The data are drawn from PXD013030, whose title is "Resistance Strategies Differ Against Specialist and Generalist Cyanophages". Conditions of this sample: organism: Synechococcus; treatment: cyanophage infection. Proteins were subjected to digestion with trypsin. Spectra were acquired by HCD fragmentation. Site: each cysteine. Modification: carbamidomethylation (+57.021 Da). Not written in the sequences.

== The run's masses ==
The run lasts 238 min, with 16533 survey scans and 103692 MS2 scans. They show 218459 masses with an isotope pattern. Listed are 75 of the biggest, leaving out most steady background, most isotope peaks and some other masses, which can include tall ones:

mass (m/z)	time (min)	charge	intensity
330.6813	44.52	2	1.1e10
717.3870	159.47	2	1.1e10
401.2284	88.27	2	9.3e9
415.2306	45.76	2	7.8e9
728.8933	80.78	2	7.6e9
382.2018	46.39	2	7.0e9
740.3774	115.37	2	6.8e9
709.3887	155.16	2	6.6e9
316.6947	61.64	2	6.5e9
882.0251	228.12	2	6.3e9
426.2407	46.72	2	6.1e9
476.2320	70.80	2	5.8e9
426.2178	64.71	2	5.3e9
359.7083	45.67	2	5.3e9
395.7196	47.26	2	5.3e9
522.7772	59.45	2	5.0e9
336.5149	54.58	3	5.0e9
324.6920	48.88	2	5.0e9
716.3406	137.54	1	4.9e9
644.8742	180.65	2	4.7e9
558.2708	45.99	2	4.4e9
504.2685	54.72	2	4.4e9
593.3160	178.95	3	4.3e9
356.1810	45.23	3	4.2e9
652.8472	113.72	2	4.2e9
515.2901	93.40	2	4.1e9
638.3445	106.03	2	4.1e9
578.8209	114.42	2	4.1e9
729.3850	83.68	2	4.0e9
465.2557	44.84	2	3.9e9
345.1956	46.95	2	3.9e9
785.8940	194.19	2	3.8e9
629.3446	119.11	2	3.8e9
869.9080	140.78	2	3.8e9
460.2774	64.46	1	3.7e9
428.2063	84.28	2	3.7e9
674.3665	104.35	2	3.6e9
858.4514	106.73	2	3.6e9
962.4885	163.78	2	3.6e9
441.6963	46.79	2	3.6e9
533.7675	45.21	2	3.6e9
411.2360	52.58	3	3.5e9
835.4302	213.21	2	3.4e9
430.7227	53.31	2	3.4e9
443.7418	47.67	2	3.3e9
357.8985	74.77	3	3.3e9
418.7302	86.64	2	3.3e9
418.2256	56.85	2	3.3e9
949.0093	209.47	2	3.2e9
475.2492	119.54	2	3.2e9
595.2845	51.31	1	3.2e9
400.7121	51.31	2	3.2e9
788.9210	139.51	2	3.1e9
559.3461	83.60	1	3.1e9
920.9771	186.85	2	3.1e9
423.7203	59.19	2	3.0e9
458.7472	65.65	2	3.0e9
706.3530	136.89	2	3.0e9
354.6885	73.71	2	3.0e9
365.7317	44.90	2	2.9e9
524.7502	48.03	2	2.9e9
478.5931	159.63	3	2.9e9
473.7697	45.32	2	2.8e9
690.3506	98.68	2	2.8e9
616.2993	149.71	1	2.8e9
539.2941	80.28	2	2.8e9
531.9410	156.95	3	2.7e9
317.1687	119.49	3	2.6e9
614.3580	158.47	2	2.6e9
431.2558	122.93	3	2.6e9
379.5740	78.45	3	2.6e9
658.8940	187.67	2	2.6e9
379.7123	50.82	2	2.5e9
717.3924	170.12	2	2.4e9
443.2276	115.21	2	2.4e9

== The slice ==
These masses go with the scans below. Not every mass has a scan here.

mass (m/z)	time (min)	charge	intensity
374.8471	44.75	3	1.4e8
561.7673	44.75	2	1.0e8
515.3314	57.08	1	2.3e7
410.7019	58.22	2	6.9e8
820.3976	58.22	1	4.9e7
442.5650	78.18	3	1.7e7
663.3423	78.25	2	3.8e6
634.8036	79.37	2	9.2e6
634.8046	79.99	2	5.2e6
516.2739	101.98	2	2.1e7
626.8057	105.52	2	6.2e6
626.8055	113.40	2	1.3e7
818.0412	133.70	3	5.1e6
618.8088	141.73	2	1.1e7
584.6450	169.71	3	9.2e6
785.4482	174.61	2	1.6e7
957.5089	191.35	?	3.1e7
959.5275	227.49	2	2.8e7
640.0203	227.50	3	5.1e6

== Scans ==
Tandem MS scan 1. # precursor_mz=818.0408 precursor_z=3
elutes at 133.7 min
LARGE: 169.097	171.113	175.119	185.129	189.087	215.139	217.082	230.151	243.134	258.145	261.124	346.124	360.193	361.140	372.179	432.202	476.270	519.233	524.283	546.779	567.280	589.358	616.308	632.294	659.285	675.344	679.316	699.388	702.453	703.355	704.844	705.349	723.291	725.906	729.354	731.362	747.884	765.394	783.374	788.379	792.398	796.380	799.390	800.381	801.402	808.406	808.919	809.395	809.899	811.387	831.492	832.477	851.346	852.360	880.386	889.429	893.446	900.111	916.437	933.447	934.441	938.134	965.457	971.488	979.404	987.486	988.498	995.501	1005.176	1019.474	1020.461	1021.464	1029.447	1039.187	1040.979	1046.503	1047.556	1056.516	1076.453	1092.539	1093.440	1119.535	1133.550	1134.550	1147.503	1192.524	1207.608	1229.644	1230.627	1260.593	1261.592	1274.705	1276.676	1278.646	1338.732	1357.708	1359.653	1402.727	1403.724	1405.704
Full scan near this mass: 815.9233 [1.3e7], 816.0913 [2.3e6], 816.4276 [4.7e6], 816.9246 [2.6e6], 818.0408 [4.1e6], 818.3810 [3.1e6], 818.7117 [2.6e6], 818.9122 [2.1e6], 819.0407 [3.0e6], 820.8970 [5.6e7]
Likeliest peptide: IEEPYVGQACLVNQQGM[Oxidation]SPCR (0.99)
Annotation:
* 723.291 = y6
* 1093.440 = y9
* 243.134 = b2
* 432.202 = y3
* 851.346 = y7
* 731.362 = b6
* 175.119 = y1
* 519.233 = y4
* 852.360 = y15-H2O^2
* 215.139 = a2
* 979.404 = y8
* 372.179 = b3
* 1192.524 = y10
* 1029.447 = y9-CH4SO
* 916.437 = b8
* 788.379 = b7
* 1147.503 = b10
* 360.193 = int. PYV
* 1040.979 = y18^2
* 1261.592 = b11+i
* 987.486 = b9
* 632.294 = b5
* 1260.593 = b11
* 616.308 = int. PYVGQA
* 1359.653 = b12

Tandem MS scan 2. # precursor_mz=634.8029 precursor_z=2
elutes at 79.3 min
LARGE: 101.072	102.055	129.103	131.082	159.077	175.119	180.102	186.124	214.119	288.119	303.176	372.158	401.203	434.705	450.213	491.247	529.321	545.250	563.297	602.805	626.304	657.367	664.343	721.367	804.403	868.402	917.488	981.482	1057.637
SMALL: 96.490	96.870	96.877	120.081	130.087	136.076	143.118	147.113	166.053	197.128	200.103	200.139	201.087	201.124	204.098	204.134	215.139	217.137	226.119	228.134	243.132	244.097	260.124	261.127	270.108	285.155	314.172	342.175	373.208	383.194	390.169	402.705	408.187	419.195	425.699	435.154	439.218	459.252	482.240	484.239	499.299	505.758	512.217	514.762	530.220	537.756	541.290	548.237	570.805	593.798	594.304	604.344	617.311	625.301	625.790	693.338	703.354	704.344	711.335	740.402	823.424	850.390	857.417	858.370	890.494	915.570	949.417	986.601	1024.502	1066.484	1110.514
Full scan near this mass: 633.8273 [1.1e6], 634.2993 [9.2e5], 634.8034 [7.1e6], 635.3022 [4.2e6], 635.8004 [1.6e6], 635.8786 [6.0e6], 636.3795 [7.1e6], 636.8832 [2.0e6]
Likeliest peptide: SAELM[Oxidation]GTLM[Oxidation]QR (0.99)
Annotation:
* 721.367 = y6
* 288.119 = b3
* 159.077 = b2
* 868.402 = y7
* 804.403 = y7-CH4SO
* 131.082 = a2
* 657.367 = y6-CH4SO
* 175.119 = y1
* 563.297 = y4
* 401.203 = b4
* 981.482 = y8
* 491.247 = y8^2
* 602.805 = p-CH4SO^2
* 372.158 = int. ELM[Oxidation]-H2O
* 450.213 = y3
* 102.055 = Imm-E
* 917.488 = y8-CH4SO
* 434.705 = y7^2
* 664.343 = y5
* 303.176 = y2
* 101.072 = Imm-Q
* 703.354 = y6-H2O
* 425.699 = y7-H2O^2
* 548.237 = b5
* 215.139 = int. TL
* 201.087 = int. AE
* 373.208 = a4
* 243.132 = int. EL
* 482.240 = y8-H2O^2
* 383.194 = b4-H2O
* 197.128 = int. TL-H2O
* 261.127 = int. LM[Oxidation]
* 850.390 = y7-H2O
* 390.169 = int. ELM[Oxidation]
* 704.344 = y6-NH3
* 499.299 = y4-CH4SO
* 402.705 = y7-CH4SO^2
* 484.239 = b5-CH4SO
* 260.124 = a3
* 270.108 = b3-H2O
* 314.172 = int. AEL
* 419.195 = int. LM[Oxidation]GT

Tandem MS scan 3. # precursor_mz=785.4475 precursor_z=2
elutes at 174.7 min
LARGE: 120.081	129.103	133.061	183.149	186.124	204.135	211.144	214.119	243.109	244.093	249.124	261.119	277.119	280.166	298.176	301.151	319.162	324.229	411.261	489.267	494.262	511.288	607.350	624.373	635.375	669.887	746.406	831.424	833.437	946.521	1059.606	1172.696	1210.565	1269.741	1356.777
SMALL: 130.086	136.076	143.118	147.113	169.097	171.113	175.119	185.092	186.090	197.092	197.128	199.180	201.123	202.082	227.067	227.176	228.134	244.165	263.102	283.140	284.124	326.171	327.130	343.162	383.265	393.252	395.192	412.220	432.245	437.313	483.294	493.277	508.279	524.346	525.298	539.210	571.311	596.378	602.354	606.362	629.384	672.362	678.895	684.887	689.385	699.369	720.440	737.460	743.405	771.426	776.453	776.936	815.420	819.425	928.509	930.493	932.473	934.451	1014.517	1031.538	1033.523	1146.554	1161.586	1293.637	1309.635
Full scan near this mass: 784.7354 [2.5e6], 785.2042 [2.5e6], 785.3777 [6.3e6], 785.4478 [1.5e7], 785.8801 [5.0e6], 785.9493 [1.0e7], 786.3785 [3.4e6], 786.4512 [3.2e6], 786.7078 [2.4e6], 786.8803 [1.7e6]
Likeliest peptide: VNSPLIISGSLGLDGK (0.99)
Annotation:
* 946.521 = y10
* 833.437 = y9
* 1059.606 = y11
* 214.119 = b2
* 1269.741 = y13
* 746.406 = y8
* 211.144 = int. PL
* 635.375 = y13^2
* 301.151 = b3
* 298.176 = int. SPL
* 324.229 = int. PLI
* 183.149 = int. PL-CO
* 489.267 = y5
* 280.166 = int. SPL-H2O
* 1356.777 = y14
* 411.261 = int. SPLI
* 319.162 = y3
* 669.887 = y14-H2O^2
* 204.135 = y2
* 607.350 = b6-NH3
* 129.103 = y1-H2O
* 186.124 = a2
* 624.373 = b6
* 1172.696 = y12
* 511.288 = b5
* 494.262 = b5-NH3
* 602.354 = y6
* 524.346 = int. PLIIS
* 202.082 = int. NS
* 197.092 = b2-NH3
* 678.895 = y14^2
* 437.313 = int. PLII
* 185.092 = int. SP
* 689.385 = y7
* 606.362 = b6-H2O
* 199.180 = int. LI-CO
* 147.113 = y1
* 737.460 = b7
* 283.140 = b3-H2O
* 412.220 = int. NSPL
* 596.378 = a6
* 432.245 = y4
* 928.509 = y10-H2O
* 143.118 = int. LG-CO
* 201.123 = int. IS
* 776.936 = p-NH3^2
* 483.294 = a5
* 493.277 = b5-H2O
* 672.362 = y7-NH3
* 815.420 = y9-H2O
* 284.124 = b3-NH3
* 227.176 = int. LI
* 171.113 = int. LG
* 130.086 = y1-NH3
* 343.162 = int. GLDG
Likely also present: FEFDTVDKLDVQN, 2+, precursor 785.37. Ions: y1 133.061, y2 261.119, b2 277.119, b4 539.210, y7 831.424, y8 930.493, y9 1031.538, b10 1210.565, y11 1293.637, b11 1309.635

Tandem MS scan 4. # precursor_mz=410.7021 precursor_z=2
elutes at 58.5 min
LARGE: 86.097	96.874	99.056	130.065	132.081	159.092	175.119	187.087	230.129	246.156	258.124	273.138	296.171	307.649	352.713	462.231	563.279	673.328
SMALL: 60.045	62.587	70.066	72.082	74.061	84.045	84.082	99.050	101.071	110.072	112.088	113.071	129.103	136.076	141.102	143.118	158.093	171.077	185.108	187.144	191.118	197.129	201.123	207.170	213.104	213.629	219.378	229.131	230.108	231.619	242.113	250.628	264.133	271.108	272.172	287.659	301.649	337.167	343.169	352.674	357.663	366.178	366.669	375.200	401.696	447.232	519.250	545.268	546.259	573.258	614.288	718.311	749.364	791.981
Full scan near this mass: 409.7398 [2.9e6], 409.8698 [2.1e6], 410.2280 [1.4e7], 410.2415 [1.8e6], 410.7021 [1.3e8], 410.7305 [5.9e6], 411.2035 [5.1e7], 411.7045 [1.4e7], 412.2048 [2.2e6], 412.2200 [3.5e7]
Likeliest peptide: AWTSEAR (0.99)
Annotation:
* 563.279 = y5
* 230.129 = a2
* 258.124 = b2
* 462.231 = y4
* 246.156 = y2
* 159.092 = Imm-W
* 175.119 = y1
* 273.138 = y5-H2O^2
* 375.200 = y3
* 366.669 = y6-NH3^2
* 84.045 = Imm-E-H2O
* 545.268 = y5-H2O
* 401.696 = p-H2O^2
* 74.061 = Imm-T
* 366.178 = y6-H2O^2
* 229.131 = y2-NH3
* 158.093 = y1-NH3
* 60.045 = Imm-S
* 749.364 = y6
* 231.619 = y4^2
* 112.088 = Imm-R-NH3

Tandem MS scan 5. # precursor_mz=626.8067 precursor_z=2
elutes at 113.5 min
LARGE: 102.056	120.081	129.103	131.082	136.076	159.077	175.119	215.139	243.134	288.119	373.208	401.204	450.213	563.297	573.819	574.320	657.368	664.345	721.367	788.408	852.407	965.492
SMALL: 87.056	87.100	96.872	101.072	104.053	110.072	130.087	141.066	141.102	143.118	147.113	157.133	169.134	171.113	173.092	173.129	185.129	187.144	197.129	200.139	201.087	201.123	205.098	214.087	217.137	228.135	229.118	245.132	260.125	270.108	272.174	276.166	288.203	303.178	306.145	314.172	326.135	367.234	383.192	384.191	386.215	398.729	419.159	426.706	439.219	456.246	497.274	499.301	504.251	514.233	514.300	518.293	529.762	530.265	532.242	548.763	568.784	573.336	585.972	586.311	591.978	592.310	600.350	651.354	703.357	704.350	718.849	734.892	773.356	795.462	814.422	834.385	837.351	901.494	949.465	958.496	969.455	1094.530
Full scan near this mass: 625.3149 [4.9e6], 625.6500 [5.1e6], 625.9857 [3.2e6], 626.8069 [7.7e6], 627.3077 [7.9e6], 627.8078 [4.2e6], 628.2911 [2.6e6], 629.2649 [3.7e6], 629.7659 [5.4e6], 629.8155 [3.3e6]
Relative to scan 2, the neutral mass is about 15.99 Da lighter. Shared peaks include that scan's b3, b4, y1, y2, y3, y4, y5 and y6. Moved by the same mass, divided by the ion's charge: scan 2's b5 to 532.242, y7 to 852.407, y7^2 to 426.706, y8 to 965.492.
Likeliest peptide: SAELMGTLM[Oxidation]QR (0.99)
Annotation:
* 288.119 = b3
* 721.367 = y6
* 159.077 = b2
* 852.407 = y7
* 401.204 = b4
* 657.368 = y6-CH4SO
* 131.082 = a2
* 788.408 = y7-CH4SO
* 175.119 = y1
* 965.492 = y8
* 102.056 = Imm-E
* 243.134 = int. EL
* 563.297 = y4
* 664.345 = y5
* 215.139 = int. TL
* 450.213 = y3
* 373.208 = a4
* 901.494 = y8-CH4SO
* 104.053 = Imm-M
* 303.178 = y2
* 201.087 = int. AE
* 197.129 = int. TL-H2O
* 383.192 = b4-H2O
* 703.357 = y6-H2O
* 101.072 = Imm-Q
* 217.137 = int. LM-CO
* 1094.530 = y9
* 270.108 = b3-H2O
* 260.125 = a3
* 600.350 = y5-CH4SO
* 314.172 = int. AEL
* 499.301 = y4-CH4SO
* 532.242 = b5
* 141.066 = b2-H2O
* 504.251 = a5
* 187.144 = int. TL-CO
* 245.132 = int. LM
* 514.233 = b5-H2O
* 173.092 = int. AE-CO
* 386.215 = y3-CH4SO
* 426.706 = y7^2

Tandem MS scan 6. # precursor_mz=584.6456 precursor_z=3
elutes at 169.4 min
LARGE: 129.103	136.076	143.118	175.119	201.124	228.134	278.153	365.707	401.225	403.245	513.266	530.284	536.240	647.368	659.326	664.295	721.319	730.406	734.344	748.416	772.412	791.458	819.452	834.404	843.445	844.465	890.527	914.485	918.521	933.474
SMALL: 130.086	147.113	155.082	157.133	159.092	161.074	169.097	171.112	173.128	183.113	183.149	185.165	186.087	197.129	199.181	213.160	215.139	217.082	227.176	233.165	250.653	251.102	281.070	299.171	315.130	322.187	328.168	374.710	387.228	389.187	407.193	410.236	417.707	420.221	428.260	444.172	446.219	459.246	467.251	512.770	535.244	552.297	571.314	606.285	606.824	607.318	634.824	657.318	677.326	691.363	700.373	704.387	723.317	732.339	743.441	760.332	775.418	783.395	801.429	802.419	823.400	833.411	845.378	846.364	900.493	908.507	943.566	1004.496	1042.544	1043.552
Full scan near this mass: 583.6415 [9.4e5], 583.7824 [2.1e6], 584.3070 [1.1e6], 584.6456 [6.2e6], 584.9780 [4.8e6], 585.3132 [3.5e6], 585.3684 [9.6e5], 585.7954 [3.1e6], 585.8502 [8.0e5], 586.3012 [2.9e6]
Likeliest peptide: RVFPFTAVIGQEEMK (0.99)
Annotation:
* 721.319 = y6
* 819.452 = b7
* 834.404 = y7
* 918.521 = b8
* 401.225 = b7-H2O^2
* 730.406 = b6-H2O
* 365.707 = b6-H2O^2
* 403.245 = b3
* 748.416 = b6
* 933.474 = y8
* 647.368 = b5
* 129.103 = y1-H2O
* 890.527 = a8
* 791.458 = a7
* 278.153 = y2
* 536.240 = y4
* 664.295 = y5
* 143.118 = int. AV-CO
* 147.113 = y1
* 417.707 = y7^2
* 374.710 = b6^2
* 185.165 = int. VI-CO
* 186.087 = int. GQ
* 250.653 = b4^2
* 407.193 = y3
* 389.187 = y3-H2O
* 171.112 = int. AV
* 315.130 = int. GQE
* 130.086 = y1-NH3
* 802.419 = b7-NH3
* 299.171 = int. IGQ
* 213.160 = int. VI
* 444.172 = int. GQEE

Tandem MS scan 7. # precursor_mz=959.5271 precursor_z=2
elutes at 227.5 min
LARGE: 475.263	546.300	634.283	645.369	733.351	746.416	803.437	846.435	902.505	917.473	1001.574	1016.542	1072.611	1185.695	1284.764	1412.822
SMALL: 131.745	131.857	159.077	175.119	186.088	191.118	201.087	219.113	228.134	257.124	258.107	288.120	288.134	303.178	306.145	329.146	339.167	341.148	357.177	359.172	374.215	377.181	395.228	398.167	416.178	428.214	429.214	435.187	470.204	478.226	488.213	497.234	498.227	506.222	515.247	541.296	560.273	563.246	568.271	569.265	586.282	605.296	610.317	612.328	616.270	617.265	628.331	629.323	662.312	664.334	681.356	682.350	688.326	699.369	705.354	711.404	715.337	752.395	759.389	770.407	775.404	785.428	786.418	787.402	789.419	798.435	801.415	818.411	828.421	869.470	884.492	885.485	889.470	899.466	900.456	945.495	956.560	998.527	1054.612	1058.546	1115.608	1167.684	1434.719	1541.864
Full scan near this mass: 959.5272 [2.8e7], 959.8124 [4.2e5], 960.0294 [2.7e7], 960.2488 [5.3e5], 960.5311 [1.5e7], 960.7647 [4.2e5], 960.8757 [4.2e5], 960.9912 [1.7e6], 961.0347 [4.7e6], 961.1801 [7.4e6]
Likeliest peptide: AFSAEQVLAVVGTVATAQR (0.99)
Annotation:
* 803.437 = y8
* 902.505 = y9
* 1185.695 = y12
* 1072.611 = y11
* 1001.574 = y10
* 733.351 = b7
* 1284.764 = y13
* 917.473 = b9
* 546.300 = y5
* 746.416 = y7
* 634.283 = b6
* 846.435 = b8
* 1016.542 = b10
* 1412.822 = y14
* 475.263 = y4
* 645.369 = y6
* 359.172 = b4-H2O
* 506.222 = b5
* 374.215 = y3
* 715.337 = b7-H2O
* 175.119 = y1
* 1541.864 = y15
* 416.178 = int. SAEQ
* 329.146 = int. AEQ
* 303.178 = y2
* 828.421 = b8-H2O
* 306.145 = b3
* 488.213 = b5-H2O
* 899.466 = b9-H2O
* 705.354 = a7
* 219.113 = b2
* 288.134 = b3-H2O
* 1115.608 = b11
* 258.107 = int. EQ
* 616.270 = b6-H2O
* 191.118 = a2
* 798.435 = y16-NH3^2
* 288.120 = int. SAE
* 377.181 = b4
* 884.492 = y9-H2O
* 785.428 = y8-H2O
* 998.527 = b10-H2O
* 228.134 = int. QV
* 339.167 = int. EQV-H2O
* 357.177 = int. EQV
* 428.214 = int. AEQV
* 201.087 = int. AE
* 1167.684 = y12-H2O
* 786.418 = y8-NH3
* 159.077 = int. SA
* 885.485 = y9-NH3
* 435.187 = int. FSAE

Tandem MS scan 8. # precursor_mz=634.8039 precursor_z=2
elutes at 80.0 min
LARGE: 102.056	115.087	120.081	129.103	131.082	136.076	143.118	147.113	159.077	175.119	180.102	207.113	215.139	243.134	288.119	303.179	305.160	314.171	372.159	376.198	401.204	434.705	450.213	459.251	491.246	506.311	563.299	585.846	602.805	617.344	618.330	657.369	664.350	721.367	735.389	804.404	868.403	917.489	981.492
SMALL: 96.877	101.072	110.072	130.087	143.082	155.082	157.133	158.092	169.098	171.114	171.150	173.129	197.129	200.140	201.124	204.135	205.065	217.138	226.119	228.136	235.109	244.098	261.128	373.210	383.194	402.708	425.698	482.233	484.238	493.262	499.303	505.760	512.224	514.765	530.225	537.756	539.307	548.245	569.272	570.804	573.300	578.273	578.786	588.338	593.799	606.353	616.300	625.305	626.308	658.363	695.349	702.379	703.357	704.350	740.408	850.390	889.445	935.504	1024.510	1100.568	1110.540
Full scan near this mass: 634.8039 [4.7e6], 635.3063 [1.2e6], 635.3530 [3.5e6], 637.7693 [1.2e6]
The same precursor as scan 2. The peaks in common include that scan's y3, y4, y5, y6, y7, y7^2, y8 and y8^2.
Likeliest peptide: SAELM[Oxidation]GTLM[Oxidation]QR (0.99)
Annotation:
* 721.367 = y6
* 288.119 = b3
* 159.077 = b2
* 868.403 = y7
* 175.119 = y1
* 804.404 = y7-CH4SO
* 131.082 = a2
* 657.369 = y6-CH4SO
* 563.299 = y4
* 450.213 = y3
* 401.204 = b4
* 491.246 = y8^2
* 981.492 = y8
* 303.179 = y2
* 102.056 = Imm-E
* 602.805 = p-CH4SO^2
* 917.489 = y8-CH4SO
* 215.139 = int. TL
* 314.171 = int. AEL
* 243.134 = int. EL
* 664.350 = y5
* 434.705 = y7^2
* 459.251 = y8-CH4SO^2
* 261.128 = int. LM[Oxidation]
* 158.092 = y1-NH3
* 425.698 = y7-H2O^2
* 530.225 = b5-H2O
* 383.194 = b4-H2O
* 197.129 = int. TL-H2O
* 402.708 = y7-CH4SO^2
* 1110.540 = y9
* 101.072 = Imm-Q
* 548.245 = b5
* 373.210 = a4
* 484.238 = b5-CH4SO
* 850.390 = y7-H2O
* 703.357 = y6-H2O
* 205.065 = int. M[Oxidation]G
* 499.303 = y4-CH4SO

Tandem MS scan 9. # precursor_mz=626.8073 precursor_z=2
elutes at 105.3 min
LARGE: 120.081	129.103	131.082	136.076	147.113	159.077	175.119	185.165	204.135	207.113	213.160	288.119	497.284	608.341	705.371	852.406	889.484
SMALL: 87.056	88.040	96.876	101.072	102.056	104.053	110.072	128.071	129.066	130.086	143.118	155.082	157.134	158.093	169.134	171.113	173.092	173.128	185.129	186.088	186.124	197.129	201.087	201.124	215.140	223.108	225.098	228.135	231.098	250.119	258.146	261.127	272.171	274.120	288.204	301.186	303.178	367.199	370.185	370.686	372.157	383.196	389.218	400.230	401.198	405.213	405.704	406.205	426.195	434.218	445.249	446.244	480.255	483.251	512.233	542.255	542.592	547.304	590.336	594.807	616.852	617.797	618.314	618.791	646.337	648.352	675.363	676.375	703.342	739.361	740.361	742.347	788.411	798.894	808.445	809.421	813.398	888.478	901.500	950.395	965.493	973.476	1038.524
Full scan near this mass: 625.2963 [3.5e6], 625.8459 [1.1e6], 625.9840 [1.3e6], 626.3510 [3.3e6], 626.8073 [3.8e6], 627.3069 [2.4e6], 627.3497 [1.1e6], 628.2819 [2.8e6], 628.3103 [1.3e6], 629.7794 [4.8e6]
Same precursor as scan 5, but 8 min earlier. A modification may sit on another residue here, which would move the fragments between the two sites. Recurring here: that scan's b2, b3, y1, y2, y7 and y8.
Likeliest peptide: SAELM[Oxidation]GTLMQR (0.99)
Annotation:
* 705.371 = y6
* 175.119 = y1
* 288.119 = b3
* 159.077 = b2
* 852.406 = y7
* 131.082 = a2
* 102.056 = Imm-E
* 547.304 = y4
* 434.218 = y3
* 965.493 = y8
* 788.411 = y7-CH4SO
* 101.072 = Imm-Q
* 303.178 = y2
* 104.053 = Imm-M
* 594.807 = p-CH4SO^2
* 483.251 = y8^2
* 648.352 = y5
* 383.196 = b4-H2O
* 617.797 = p-H2O^2
* 901.500 = y8-CH4SO
* 158.093 = y1-NH3

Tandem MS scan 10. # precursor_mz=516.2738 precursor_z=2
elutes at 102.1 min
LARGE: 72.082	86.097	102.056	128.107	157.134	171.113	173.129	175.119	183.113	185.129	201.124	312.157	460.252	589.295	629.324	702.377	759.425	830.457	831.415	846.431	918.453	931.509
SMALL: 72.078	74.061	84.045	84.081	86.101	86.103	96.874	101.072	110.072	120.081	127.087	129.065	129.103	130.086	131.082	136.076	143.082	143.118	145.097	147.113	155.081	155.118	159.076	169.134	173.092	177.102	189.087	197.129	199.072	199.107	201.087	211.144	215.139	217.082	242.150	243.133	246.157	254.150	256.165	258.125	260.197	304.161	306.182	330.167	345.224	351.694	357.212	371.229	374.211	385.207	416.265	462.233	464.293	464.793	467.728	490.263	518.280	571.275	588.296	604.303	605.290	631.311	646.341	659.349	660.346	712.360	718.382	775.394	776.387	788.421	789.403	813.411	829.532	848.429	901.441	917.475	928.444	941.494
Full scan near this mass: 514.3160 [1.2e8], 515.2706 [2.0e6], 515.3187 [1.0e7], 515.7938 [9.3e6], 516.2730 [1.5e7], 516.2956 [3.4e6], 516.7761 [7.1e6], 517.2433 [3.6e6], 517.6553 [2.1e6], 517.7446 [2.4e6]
Likeliest peptide: LSELEDVAR (0.99)
Annotation:
* 86.097 = Imm-L/I
* 72.082 = Imm-V
* 173.129 = a2
* 201.124 = b2
* 918.453 = y8
* 831.415 = y7
* 589.295 = y5
* 702.377 = y6
* 183.113 = b2-H2O
* 175.119 = y1
* 171.113 = int. VA
* 102.056 = Imm-E
* 312.157 = b3-H2O
* 460.252 = y4
* 345.224 = y3
* 143.118 = int. VA-CO
* 246.157 = y2
* 243.133 = int. EL
* 330.167 = b3
* 217.082 = int. SE
* 84.045 = Imm-E-H2O
* 813.411 = y7-H2O
* 215.139 = int. EL-CO
* 199.072 = int. SE-H2O
* 189.087 = int. SE-CO
* 351.694 = y6^2

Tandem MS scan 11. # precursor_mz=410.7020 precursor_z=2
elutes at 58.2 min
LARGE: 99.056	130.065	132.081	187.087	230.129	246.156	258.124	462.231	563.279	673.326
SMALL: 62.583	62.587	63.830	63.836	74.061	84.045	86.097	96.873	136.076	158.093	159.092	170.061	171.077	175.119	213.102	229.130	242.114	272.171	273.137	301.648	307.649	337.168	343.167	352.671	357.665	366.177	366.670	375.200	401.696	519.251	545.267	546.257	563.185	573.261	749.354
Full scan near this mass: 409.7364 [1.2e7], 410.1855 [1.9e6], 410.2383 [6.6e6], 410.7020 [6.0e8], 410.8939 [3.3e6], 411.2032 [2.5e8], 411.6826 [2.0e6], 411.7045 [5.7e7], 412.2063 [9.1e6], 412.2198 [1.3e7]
The same precursor as scan 4 and at about the same time. The peaks in common include scan 4's b2, y1, y2, y3, y4, y5 and y6.
Likeliest peptide: AWTSEAR (0.99)
Annotation:
* 563.279 = y5
* 230.129 = a2
* 258.124 = b2
* 462.231 = y4
* 246.156 = y2
* 159.092 = Imm-W
* 273.137 = y5-H2O^2
* 366.670 = y6-NH3^2
* 175.119 = y1
* 375.200 = y3
* 84.045 = Imm-E-H2O
* 545.267 = y5-H2O
* 74.061 = Imm-T
* 366.177 = y6-H2O^2
* 401.696 = p-H2O^2
* 749.354 = y6
* 546.257 = y5-NH3
* 229.130 = y2-NH3
* 158.093 = y1-NH3

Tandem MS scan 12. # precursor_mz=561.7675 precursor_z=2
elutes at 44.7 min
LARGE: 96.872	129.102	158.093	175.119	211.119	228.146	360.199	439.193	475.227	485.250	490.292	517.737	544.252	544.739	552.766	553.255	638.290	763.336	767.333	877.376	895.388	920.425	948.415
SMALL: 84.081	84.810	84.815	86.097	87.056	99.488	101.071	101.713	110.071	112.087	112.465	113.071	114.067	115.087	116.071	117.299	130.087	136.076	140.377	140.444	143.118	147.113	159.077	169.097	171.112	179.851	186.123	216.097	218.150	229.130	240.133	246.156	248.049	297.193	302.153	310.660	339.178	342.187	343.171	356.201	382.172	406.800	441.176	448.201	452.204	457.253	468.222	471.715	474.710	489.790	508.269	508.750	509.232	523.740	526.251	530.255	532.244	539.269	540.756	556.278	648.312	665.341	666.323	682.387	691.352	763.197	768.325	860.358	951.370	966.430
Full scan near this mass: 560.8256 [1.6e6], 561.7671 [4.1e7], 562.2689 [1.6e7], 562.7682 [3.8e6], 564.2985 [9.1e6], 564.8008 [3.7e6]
Likeliest peptide: ARQEYDNAR (0.99)
Annotation:
* 360.199 = y3
* 763.336 = b6
* 175.119 = y1
* 553.255 = p-NH3^2
* 211.119 = b2-NH3
* 895.388 = y7
* 638.290 = y5
* 517.737 = y8-NH3^2
* 228.146 = b2
* 877.376 = b7
* 767.333 = y6
* 485.250 = b4
* 948.415 = b8
* 158.093 = y1-NH3
* 552.766 = p-H2O^2
* 475.227 = y4
* 439.193 = b7^2
* 920.425 = a8
* 246.156 = y2
* 101.071 = Imm-Q
* 112.087 = Imm-R-NH3
* 648.312 = b5
* 229.130 = y2-NH3
* 136.076 = Imm-Y
* 343.171 = y3-NH3
* 339.178 = b3-NH3
* 526.251 = y8^2
* 468.222 = b4-NH3
* 457.253 = a4
* 860.358 = b7-NH3
* 356.201 = b3
* 474.710 = b8^2
* 448.201 = y7^2
* 382.172 = b6^2
* 87.056 = Imm-N
* 342.187 = y3-H2O

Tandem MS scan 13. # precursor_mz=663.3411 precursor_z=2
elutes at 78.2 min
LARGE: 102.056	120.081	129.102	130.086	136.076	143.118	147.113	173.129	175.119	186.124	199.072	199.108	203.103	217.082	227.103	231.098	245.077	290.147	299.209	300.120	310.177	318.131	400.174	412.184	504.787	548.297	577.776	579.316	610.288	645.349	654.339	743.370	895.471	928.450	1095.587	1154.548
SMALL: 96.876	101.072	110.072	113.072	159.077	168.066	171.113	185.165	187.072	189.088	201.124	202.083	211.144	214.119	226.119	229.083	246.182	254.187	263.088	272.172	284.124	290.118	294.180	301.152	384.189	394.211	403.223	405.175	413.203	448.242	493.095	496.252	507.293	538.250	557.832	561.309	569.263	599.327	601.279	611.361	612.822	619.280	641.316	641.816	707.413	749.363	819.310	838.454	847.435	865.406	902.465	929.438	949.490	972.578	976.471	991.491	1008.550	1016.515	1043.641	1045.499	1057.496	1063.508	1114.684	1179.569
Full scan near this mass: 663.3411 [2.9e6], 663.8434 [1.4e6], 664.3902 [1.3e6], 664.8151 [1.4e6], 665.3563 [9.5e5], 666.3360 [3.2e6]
Likeliest peptide: TESLGMKPTAYK (0.99)
Annotation:
* 548.297 = y10^2
* 895.471 = y8
* 231.098 = b2
* 203.103 = a2
* 129.102 = y1-H2O
* 1095.587 = y10
* 147.113 = y1
* 579.316 = y5
* 102.056 = Imm-E
* 928.450 = b9-NH3
* 318.131 = b3
* 136.076 = Imm-Y
* 300.120 = b3-H2O
* 130.086 = y1-NH3
* 654.339 = p-H2O^2
* 310.177 = y2
* 504.787 = y9^2
* 707.413 = y6
* 838.454 = y7
* 1008.550 = y9
* 1016.515 = b10
* 413.203 = b4-H2O
* 612.822 = y11^2
* 561.309 = y5-H2O
* 448.242 = y8^2
* 1179.569 = b11
* 619.280 = b6

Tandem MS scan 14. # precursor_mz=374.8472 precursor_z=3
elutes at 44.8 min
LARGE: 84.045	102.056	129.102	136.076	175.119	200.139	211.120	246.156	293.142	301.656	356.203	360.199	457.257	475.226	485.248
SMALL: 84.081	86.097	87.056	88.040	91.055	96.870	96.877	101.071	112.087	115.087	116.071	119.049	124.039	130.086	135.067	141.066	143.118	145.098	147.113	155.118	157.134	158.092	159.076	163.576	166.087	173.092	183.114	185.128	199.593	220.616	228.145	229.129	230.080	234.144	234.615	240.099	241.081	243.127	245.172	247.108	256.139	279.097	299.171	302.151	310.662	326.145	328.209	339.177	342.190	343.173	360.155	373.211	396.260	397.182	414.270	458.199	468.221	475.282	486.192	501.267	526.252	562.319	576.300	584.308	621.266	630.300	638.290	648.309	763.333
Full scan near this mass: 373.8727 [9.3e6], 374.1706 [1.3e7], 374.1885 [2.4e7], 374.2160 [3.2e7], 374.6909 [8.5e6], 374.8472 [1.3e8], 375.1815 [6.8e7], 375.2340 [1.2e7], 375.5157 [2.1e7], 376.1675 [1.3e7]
Same neutral mass as scan 12, at another charge and at about the same time. Recurring here: that scan's b5, b6, y1, y2, y3, y4, y5 and y8^2.
Likeliest peptide: ARQEYDNAR (0.99)
Annotation:
* 136.076 = Imm-Y
* 475.226 = y4
* 485.248 = b4
* 360.199 = y3
* 175.119 = y1
* 246.156 = y2
* 356.203 = b3
* 211.120 = b2-NH3
* 102.056 = Imm-E
* 84.045 = Imm-E-H2O
* 101.071 = Imm-Q
* 228.145 = b2
* 229.129 = y2-NH3
* 648.309 = b5
* 458.199 = y4-NH3
* 638.290 = y5
* 88.040 = Imm-D
* 158.092 = y1-NH3
* 342.190 = y3-H2O
* 343.173 = y3-NH3
* 243.127 = b4^2
* 468.221 = b4-NH3
* 87.056 = Imm-N
* 234.615 = b4-NH3^2
* 230.080 = int. DN
* 763.333 = b6
* 630.300 = b5-H2O
* 279.097 = int. YD
* 112.087 = Imm-R-NH3
* 328.209 = a3
* 526.252 = y8^2
* 621.266 = y5-NH3
* 339.177 = b3-NH3

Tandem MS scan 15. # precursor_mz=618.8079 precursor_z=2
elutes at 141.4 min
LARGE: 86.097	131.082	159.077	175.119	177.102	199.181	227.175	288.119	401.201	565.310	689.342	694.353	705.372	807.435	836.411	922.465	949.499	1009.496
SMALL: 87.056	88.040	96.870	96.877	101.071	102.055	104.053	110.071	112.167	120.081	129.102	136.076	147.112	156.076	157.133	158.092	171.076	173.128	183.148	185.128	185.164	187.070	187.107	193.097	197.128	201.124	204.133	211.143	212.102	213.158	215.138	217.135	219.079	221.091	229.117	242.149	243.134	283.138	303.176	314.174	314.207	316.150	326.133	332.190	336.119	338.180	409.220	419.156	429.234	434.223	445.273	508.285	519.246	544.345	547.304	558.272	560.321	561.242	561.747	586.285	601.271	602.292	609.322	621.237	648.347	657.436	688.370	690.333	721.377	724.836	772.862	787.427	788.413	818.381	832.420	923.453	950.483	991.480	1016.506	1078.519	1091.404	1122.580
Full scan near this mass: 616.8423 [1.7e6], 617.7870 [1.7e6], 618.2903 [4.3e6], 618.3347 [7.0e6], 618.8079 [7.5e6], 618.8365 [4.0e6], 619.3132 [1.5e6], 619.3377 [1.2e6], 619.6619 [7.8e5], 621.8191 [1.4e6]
Against scan 5, the neutral mass is about 16.00 Da lighter. Shared peaks include scan 5's b2, b3, b4, y1 and y2. Shifted by that mass: that scan's y3 to 434.223, y4 to 547.304, y5 to 648.347, y6 to 705.372, y7 to 836.411.
Likeliest peptide: SAELMGTLMQR (0.99)
Annotation:
* 86.097 = Imm-L/I
* 705.372 = y6
* 288.119 = b3
* 836.411 = y7
* 159.077 = b2
* 175.119 = y1
* 949.499 = y8
* 131.082 = a2
* 401.201 = b4
* 102.055 = Imm-E
* 547.304 = y4
* 104.053 = Imm-M
* 101.071 = Imm-Q
* 434.223 = y3
* 648.347 = y5
* 158.092 = y1-NH3
* 1078.519 = y9
* 303.176 = y2
* 314.174 = int. AEL

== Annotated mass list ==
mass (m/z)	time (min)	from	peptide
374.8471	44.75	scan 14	ARQEYDNAR
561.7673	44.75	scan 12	ARQEYDNAR
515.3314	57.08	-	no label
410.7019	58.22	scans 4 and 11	AWTSEAR
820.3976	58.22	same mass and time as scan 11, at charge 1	AWTSEAR
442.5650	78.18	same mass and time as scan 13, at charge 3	TESLGMKPTAYK
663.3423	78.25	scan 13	TESLGMKPTAYK
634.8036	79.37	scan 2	SAELM[Oxidation]GTLM[Oxidation]QR
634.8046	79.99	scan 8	SAELM[Oxidation]GTLM[Oxidation]QR
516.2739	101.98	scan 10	LSELEDVAR
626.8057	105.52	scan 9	SAELM[Oxidation]GTLMQR
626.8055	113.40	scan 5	SAELMGTLM[Oxidation]QR
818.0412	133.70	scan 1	IEEPYVGQACLVNQQGM[Oxidation]SPCR
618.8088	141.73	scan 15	SAELMGTLMQR
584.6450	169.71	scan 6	RVFPFTAVIGQEEMK
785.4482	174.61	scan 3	VNSPLIISGSLGLDGK
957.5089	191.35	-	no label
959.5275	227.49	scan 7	AFSAEQVLAVVGTVATAQR
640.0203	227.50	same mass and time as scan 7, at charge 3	AFSAEQVLAVVGTVATAQR